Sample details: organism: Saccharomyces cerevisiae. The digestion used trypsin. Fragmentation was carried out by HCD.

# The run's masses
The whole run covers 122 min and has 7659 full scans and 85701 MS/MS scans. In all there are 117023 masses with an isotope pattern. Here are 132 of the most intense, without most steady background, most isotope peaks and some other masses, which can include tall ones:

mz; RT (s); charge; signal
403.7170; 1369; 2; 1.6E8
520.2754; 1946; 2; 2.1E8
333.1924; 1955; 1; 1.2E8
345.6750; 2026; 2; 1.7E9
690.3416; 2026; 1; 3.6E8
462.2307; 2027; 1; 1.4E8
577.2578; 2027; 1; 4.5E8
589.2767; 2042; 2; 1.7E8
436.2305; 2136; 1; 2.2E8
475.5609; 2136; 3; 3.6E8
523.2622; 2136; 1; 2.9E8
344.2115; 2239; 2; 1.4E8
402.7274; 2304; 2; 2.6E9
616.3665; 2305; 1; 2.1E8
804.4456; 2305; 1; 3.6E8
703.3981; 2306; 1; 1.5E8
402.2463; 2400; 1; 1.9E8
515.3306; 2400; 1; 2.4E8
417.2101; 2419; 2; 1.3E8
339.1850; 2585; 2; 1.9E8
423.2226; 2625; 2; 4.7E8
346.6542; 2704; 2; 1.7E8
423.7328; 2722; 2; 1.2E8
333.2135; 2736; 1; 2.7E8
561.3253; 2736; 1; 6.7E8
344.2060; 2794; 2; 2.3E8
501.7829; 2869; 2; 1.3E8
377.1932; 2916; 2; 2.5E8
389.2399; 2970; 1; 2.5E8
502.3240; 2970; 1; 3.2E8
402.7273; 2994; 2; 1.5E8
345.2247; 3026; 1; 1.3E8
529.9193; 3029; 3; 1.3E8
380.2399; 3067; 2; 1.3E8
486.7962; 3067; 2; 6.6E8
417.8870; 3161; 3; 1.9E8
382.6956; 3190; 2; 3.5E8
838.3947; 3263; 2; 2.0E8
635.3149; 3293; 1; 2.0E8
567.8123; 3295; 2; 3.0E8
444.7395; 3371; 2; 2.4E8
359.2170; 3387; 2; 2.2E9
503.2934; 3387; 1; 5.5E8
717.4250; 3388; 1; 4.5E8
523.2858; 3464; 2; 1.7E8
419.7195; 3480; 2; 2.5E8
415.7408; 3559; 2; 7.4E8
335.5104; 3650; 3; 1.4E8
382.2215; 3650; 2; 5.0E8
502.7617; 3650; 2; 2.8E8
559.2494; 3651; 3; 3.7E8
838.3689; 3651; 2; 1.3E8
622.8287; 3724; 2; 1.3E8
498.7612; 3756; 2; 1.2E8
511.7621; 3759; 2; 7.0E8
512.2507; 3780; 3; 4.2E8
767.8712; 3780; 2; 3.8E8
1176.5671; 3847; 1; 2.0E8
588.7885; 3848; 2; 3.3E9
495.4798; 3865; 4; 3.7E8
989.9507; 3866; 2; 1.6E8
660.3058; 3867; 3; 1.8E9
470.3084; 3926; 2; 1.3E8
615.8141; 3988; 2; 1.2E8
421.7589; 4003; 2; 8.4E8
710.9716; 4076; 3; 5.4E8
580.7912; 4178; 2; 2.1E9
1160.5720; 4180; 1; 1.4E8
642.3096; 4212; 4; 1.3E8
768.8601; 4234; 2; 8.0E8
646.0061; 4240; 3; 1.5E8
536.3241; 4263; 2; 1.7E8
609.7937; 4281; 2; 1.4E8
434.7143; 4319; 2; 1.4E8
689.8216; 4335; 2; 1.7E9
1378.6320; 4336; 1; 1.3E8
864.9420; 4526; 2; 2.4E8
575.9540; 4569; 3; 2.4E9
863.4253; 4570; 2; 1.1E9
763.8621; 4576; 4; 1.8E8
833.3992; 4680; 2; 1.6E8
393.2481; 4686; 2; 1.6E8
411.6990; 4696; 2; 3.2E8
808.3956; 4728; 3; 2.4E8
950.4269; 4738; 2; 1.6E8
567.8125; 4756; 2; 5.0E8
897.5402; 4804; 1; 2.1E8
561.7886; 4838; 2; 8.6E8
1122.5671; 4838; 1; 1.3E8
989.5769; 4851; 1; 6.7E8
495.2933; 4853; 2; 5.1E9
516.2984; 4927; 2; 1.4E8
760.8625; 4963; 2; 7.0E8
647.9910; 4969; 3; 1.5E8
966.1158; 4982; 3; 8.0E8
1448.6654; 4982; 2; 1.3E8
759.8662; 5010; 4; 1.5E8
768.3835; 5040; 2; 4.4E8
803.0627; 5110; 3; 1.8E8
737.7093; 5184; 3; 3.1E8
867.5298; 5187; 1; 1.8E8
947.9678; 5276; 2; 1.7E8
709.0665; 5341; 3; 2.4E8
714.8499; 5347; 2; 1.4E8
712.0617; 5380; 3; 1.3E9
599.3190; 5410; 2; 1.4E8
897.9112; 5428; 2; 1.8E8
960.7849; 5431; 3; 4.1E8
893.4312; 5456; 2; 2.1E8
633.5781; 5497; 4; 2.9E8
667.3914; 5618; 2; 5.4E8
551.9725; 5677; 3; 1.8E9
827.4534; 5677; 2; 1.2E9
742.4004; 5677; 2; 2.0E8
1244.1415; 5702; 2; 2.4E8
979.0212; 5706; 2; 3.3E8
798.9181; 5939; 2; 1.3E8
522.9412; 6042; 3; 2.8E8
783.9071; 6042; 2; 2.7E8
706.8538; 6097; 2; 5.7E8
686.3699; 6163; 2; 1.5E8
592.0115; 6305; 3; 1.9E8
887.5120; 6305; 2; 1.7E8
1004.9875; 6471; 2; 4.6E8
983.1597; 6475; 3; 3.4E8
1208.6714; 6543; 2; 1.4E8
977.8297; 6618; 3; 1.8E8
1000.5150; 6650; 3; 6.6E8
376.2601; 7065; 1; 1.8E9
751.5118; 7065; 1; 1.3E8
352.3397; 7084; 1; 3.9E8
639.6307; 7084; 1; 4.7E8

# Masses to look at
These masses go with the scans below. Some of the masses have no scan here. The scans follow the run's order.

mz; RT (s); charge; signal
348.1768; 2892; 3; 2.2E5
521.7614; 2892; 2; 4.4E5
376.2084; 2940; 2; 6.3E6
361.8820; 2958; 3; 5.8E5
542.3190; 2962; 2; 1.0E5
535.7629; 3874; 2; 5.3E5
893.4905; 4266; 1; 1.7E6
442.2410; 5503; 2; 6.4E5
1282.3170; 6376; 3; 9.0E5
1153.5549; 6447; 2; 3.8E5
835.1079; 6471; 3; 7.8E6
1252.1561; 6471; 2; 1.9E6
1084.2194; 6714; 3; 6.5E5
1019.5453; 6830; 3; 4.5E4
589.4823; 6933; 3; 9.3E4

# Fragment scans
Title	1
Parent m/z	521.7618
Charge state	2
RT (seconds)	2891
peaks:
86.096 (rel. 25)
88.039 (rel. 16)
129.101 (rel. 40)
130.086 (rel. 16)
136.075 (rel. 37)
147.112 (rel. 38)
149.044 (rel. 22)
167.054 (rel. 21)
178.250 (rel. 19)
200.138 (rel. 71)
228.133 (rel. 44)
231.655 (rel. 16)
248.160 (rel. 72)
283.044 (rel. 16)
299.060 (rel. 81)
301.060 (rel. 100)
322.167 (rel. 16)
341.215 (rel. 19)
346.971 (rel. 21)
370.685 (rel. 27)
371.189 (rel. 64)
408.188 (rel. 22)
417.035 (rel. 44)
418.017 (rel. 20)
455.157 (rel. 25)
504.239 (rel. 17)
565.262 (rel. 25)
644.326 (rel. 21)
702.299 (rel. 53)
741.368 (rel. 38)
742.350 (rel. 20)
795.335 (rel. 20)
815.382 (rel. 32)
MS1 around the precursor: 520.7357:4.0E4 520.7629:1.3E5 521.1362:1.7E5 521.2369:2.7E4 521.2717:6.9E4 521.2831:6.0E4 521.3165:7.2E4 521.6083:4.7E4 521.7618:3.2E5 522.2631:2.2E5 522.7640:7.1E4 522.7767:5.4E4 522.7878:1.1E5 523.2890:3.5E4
Labelled peaks:
147.112,y1
248.160,y2
702.299,y6
815.382,y7
228.133,b2
341.215,b3
129.101,y1-H2O
130.086,y1-NH3
200.138,a2
86.096,immonium L/I
88.039,immonium D
Plausible peptides:
#1 NLLHSDDTK (0.98)

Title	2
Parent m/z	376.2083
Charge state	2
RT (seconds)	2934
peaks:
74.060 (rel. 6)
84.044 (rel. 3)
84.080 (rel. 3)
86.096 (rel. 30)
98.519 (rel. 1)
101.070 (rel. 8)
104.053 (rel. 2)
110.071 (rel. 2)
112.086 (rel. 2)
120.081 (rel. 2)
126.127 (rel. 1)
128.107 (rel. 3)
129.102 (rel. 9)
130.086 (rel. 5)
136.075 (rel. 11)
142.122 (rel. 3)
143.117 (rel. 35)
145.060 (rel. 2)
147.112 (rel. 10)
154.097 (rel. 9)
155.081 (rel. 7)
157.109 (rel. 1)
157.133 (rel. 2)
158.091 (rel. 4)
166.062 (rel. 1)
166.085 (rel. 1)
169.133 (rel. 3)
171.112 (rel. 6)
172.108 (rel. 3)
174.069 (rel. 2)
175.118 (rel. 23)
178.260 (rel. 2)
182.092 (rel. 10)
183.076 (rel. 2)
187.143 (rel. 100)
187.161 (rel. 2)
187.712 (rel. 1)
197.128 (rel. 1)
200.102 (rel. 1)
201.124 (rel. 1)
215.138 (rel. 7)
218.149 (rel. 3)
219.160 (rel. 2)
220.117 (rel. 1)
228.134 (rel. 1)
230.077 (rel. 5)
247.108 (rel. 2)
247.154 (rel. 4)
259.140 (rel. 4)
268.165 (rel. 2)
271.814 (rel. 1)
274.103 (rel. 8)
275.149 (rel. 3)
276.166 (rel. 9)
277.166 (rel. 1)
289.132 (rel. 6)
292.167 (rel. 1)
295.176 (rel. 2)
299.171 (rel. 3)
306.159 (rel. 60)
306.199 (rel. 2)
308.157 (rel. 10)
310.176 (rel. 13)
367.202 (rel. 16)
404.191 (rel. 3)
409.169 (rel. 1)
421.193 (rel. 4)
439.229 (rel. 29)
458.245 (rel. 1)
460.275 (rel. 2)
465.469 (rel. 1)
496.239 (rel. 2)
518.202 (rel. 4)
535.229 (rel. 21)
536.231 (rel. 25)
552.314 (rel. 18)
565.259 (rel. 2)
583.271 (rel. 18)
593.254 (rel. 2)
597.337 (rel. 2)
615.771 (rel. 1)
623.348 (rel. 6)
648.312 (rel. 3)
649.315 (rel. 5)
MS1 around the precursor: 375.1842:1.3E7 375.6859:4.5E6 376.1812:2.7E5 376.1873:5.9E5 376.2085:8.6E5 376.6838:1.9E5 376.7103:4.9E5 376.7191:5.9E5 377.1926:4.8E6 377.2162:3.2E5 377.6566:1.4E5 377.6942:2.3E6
Labelled peaks: nothing assigned
Plausible peptides: not identified

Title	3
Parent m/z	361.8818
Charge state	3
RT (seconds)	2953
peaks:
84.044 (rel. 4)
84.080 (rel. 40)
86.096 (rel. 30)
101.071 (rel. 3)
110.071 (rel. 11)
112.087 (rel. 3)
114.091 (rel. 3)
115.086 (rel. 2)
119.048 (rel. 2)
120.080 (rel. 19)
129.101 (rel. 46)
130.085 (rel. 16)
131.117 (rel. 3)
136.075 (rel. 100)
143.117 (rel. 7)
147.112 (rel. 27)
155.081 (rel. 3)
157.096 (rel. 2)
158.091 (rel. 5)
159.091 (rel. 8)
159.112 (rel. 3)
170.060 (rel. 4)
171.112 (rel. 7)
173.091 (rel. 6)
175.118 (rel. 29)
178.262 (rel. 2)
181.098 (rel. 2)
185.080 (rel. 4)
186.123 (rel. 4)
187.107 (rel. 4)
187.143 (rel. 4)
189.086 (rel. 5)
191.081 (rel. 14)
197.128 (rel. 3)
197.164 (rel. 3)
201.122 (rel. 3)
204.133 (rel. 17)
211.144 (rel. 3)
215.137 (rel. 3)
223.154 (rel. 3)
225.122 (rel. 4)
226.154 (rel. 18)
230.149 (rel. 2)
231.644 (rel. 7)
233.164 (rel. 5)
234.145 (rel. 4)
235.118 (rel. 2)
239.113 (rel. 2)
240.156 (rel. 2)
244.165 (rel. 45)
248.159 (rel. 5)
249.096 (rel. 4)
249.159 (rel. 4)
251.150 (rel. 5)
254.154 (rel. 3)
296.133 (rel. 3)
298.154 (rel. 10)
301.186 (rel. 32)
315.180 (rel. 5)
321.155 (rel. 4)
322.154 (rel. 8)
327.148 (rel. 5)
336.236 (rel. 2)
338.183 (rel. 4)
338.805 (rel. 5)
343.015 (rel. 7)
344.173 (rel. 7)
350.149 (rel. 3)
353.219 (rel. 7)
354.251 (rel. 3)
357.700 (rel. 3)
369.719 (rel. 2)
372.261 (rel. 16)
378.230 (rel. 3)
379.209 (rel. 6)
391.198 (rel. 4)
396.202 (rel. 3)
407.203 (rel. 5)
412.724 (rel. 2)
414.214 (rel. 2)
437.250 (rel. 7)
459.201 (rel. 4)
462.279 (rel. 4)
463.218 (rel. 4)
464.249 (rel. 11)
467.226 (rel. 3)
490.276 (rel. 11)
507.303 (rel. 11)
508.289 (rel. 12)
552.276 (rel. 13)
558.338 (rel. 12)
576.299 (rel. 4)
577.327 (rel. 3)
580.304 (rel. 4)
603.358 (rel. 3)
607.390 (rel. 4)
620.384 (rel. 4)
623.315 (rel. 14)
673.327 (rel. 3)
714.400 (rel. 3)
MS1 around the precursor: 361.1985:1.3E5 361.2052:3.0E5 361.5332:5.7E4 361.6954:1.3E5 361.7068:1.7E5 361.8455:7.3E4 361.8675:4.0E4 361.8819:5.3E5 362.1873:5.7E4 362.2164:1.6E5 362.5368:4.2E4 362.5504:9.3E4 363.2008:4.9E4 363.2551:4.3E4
Labelled peaks:
147.112,y1
204.133,y2
301.186,y3
464.249,y4
577.327,y5
714.400,y6
357.700,y6 2+
507.303,b4
254.154,b4 2+
620.384,b5
129.101,y1-H2O
130.085,y1-NH3
186.123,y2-H2O
187.107,y2-NH3
353.219,b3-NH3
490.276,b4-NH3
603.358,b5-NH3
379.209,int. LQH
414.214,int. HLY
84.044,immonium Q-NH3
84.080,immonium K-NH3
86.096,immonium L/I
101.071,immonium Q
110.071,immonium H
136.075,immonium Y
Plausible peptides:
#1 KLQHLYPGK (0.99)

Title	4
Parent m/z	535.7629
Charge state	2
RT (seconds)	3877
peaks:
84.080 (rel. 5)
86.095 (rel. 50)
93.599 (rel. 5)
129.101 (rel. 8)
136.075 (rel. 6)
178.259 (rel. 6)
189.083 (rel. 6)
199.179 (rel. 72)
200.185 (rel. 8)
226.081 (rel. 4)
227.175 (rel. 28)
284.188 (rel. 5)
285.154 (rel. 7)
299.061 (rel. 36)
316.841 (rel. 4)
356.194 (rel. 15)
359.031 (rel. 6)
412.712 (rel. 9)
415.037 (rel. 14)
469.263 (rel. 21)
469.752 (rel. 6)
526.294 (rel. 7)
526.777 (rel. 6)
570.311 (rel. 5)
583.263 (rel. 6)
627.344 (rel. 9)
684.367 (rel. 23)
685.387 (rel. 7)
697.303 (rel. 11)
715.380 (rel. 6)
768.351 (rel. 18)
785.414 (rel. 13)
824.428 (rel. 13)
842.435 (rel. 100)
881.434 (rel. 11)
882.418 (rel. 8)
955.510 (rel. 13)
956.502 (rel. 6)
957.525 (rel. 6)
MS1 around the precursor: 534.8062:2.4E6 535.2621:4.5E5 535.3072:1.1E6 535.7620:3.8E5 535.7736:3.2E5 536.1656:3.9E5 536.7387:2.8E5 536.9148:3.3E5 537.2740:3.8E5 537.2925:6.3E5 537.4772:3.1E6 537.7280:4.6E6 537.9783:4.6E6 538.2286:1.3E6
Labelled peaks:
583.263,y5
697.303,y6
768.351,y7
881.434,y8
189.083,b2
129.101,y1-H2O
84.080,immonium K-NH3
86.095,immonium L/I
Plausible peptides:
#1 STLANFDSSK via the M+1 peak (0.80)
#2 none of these (0.20)

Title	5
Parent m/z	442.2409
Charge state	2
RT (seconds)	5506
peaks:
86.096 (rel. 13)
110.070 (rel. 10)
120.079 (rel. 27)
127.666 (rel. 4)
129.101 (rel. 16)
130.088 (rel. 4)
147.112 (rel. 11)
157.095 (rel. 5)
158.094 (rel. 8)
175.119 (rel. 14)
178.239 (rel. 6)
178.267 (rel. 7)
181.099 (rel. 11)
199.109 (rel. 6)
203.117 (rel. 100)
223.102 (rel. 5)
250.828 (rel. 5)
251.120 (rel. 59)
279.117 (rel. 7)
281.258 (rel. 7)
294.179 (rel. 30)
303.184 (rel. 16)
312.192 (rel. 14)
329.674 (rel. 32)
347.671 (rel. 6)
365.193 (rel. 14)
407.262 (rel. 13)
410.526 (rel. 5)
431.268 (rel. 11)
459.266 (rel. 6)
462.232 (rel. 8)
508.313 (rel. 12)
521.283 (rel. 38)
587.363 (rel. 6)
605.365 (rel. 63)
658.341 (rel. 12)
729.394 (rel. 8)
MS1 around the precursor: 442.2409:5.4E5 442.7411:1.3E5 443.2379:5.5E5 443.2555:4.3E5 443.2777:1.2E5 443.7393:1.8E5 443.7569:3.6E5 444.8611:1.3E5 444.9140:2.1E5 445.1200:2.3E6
Labelled peaks:
147.112,y1
294.179,y2
407.262,y3
508.313,y4
605.365,y5
303.184,y5 2+
279.117,b2
129.101,y1-H2O
130.088,y1-NH3
587.363,y5-H2O
251.120,a2
199.109,int. PT
312.192,int. PTL
86.096,immonium L/I
120.079,immonium F
Plausible peptides:
#1 FMPTLFK (0.99)

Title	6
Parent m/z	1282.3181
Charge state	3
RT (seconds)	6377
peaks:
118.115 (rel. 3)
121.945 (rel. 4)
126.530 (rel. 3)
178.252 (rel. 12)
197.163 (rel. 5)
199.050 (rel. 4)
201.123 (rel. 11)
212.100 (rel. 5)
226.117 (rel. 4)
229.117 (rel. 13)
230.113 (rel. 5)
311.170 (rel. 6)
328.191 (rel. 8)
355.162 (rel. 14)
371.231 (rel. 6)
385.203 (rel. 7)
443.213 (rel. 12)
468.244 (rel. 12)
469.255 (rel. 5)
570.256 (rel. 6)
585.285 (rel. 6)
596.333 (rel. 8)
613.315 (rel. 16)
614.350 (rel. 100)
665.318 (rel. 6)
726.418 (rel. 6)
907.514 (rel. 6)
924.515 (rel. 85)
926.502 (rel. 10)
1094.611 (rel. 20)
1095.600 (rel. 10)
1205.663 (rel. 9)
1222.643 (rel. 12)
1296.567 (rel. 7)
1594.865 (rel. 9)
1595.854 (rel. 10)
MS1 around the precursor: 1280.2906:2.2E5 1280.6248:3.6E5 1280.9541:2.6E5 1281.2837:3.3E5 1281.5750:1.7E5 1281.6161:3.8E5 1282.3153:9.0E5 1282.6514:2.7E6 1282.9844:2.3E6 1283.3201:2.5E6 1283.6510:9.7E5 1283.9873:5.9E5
Labelled peaks:
614.350,y5
924.515,y8
1094.611,y10
1594.865,y15
229.117,b2
328.191,b3
443.213,b4
613.315,b6
371.231,y3-H2O
596.333,y5-H2O
1205.663,y11-NH3
201.123,a2
226.117,int. PQ
230.113,int. TQ
311.170,int. PNV
355.162,int. PQE
468.244,int. PQEL
Plausible peptides:
#1 DLVDLGIWDDSM(ox)KQYLITQN(deam)GSIQGLPNVPQELK (0.50)
#2 DLVDLGIWDDSM(ox)KQYLITQNGSIQGLPNVPQELK via the M+1 peak (0.05)
#3 none of these (0.45)

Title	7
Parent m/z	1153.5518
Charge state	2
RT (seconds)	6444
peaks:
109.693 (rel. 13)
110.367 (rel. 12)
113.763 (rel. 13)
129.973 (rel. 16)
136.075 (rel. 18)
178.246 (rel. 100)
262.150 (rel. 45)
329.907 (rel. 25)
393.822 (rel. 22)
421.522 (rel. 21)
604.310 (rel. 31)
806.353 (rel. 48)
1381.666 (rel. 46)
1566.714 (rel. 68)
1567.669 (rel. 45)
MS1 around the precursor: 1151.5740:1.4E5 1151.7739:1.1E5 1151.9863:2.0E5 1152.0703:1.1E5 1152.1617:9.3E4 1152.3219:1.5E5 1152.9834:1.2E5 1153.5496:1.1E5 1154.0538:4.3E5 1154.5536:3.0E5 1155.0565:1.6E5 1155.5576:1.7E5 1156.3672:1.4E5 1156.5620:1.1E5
Labelled peaks:
262.150,y2
604.310,y5
806.353,y7
1566.714,y14
136.075,immonium Y
Plausible peptides:
#1 YISNYVSVFDQALSDNIDSR (0.60)
#2 none of these (0.40)

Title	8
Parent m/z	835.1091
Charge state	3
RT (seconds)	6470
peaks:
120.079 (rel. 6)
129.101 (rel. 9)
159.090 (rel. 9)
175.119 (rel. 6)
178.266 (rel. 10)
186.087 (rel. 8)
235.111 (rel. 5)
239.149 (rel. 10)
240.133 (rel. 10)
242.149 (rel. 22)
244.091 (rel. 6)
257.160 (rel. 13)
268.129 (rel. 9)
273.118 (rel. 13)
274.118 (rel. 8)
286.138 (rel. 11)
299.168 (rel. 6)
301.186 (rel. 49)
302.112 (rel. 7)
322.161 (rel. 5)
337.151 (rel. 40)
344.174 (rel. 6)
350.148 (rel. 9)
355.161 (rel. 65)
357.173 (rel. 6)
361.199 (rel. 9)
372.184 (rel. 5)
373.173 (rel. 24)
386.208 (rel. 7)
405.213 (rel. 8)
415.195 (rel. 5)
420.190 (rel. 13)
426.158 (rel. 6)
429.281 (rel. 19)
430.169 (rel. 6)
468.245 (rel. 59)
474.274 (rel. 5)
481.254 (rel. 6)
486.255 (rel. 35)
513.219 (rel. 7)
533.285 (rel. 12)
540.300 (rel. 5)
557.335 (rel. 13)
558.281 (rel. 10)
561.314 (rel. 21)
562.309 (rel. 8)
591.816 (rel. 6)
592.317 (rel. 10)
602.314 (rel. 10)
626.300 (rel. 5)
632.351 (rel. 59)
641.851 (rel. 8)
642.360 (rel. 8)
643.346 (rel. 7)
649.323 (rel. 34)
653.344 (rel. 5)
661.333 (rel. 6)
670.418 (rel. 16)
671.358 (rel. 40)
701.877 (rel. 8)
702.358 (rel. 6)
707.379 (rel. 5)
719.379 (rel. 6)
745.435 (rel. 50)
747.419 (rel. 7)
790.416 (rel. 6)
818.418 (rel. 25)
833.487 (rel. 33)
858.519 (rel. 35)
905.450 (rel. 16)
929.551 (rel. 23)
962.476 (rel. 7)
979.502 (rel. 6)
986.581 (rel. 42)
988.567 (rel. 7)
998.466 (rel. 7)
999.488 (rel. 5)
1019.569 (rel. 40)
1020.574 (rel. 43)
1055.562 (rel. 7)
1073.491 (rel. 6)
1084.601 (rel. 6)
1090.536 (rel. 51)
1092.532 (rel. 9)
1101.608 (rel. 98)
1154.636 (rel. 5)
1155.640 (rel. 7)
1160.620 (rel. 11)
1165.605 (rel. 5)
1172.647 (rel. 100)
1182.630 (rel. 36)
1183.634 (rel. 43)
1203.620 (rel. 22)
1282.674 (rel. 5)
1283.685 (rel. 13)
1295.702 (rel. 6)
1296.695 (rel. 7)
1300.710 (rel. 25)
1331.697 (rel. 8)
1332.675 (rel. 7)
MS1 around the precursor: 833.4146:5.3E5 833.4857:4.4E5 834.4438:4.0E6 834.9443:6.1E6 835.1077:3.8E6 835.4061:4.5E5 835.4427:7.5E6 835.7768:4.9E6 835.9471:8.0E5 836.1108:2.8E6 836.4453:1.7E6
Labelled peaks:
175.119,y1
361.199,y2
561.314,y4
632.351,y5
745.435,y6
858.519,y7
929.551,y8
986.581,y9
1101.608,y10
1172.647,y11
1300.710,y12
257.160,b2
372.184,b3
671.358,b5
818.418,b6
905.450,b7
962.476,b8
1090.536,b9
1203.620,b10
602.314,b10 2+
1331.697,b11
344.174,y2-NH3
1154.636,y11-H2O
1282.674,y12-H2O
1283.685,y12-NH3
641.851,y12-H2O 2+
239.149,b2-H2O
240.133,b2-NH3
120.079,b2-H2O 2+
355.161,b3-NH3
653.344,b5-H2O
1073.491,b9-NH3
186.087,int. GQ
242.149,int. QL
244.091,int. QD
273.118,int. SGQ
274.118,int. DW-CO
302.112,int. DW
405.213,int. IFSG
415.195,int. DWI
420.190,int. FSGQ
159.090,immonium W
1155.640,y11-H2O isotope
Plausible peptides:
#1 KQDWIFSGQLQAN(deam)GALIASLWR (0.99)

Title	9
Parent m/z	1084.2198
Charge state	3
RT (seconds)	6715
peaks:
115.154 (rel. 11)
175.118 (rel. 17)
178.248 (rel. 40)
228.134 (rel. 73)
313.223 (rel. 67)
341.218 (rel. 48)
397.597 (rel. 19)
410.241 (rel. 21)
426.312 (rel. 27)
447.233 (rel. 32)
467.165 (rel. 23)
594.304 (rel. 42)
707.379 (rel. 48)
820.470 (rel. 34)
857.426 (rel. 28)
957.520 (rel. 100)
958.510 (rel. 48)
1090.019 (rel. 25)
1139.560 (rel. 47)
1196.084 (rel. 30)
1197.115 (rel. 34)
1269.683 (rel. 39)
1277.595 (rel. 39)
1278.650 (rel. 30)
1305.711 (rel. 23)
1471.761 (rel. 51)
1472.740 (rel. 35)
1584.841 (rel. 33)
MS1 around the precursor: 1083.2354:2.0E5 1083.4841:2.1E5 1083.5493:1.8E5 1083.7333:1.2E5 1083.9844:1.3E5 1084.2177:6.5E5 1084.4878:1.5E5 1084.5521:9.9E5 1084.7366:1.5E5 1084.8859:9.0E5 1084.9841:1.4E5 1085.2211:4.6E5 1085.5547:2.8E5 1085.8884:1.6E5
Labelled peaks:
175.118,y1
447.233,y4
594.304,y5
707.379,y6
820.470,y7
957.520,y8
1269.683,y11
1471.761,y13
1584.841,y14
1139.560,y20 2+
1196.084,y21 2+
228.134,b3
341.218,b4
1472.740,b27-H2O 2+
313.223,a4
Plausible peptides:
#1 IGGLINEYLTDDSFQLSDQAIHLLFSANR (0.90)

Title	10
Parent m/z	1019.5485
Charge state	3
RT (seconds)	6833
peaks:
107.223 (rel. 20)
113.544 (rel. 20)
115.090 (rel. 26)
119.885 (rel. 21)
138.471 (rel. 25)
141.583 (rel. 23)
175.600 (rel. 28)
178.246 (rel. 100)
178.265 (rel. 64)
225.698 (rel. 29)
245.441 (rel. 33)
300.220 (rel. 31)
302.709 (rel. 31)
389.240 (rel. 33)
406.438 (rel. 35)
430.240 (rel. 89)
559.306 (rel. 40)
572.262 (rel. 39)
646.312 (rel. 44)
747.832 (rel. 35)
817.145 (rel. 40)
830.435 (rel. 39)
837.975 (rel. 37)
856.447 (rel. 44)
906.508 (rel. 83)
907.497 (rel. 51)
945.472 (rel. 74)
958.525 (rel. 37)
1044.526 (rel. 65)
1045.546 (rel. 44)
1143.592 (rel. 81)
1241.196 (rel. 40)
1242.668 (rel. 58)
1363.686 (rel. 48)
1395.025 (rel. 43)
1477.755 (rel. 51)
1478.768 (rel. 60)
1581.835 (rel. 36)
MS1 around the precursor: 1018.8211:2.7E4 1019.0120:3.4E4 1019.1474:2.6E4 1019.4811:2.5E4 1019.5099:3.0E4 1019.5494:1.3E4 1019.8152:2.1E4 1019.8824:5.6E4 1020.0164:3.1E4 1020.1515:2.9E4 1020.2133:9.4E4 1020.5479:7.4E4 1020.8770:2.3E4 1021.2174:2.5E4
Labelled peaks: nothing assigned
Plausible peptides: no confident match

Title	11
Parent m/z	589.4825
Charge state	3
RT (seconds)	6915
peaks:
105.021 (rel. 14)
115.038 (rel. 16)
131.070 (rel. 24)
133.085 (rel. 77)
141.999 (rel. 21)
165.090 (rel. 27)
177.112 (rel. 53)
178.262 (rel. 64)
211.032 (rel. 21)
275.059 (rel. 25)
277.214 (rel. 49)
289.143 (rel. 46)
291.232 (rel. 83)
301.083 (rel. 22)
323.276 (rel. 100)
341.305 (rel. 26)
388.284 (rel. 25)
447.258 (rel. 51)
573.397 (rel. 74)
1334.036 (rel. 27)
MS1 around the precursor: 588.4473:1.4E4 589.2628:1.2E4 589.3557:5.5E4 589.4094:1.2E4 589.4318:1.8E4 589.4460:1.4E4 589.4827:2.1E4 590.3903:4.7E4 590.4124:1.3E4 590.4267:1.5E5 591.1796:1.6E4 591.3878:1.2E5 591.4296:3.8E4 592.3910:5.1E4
Labelled peaks: nothing assigned
Plausible peptides: no confident match

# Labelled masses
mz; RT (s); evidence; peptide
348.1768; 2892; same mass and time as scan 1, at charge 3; NLLHSDDTK
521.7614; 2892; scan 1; NLLHSDDTK
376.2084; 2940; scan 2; not assigned
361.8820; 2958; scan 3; KLQHLYPGK
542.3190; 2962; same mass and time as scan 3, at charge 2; KLQHLYPGK
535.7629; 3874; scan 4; STLANFDSSK via the M+1 peak (uncertain)
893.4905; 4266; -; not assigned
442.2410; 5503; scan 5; FMPTLFK
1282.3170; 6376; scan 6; DLVDLGIWDDSM(ox)KQYLITQN(deam)GSIQGLPNVPQELK (only a guess)
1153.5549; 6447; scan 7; YISNYVSVFDQALSDNIDSR (uncertain)
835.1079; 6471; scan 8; KQDWIFSGQLQAN(deam)GALIASLWR
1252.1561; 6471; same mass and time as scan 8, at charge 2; KQDWIFSGQLQAN(deam)GALIASLWR
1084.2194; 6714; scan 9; IGGLINEYLTDDSFQLSDQAIHLLFSANR
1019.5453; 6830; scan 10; not assigned
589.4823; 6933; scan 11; not assigned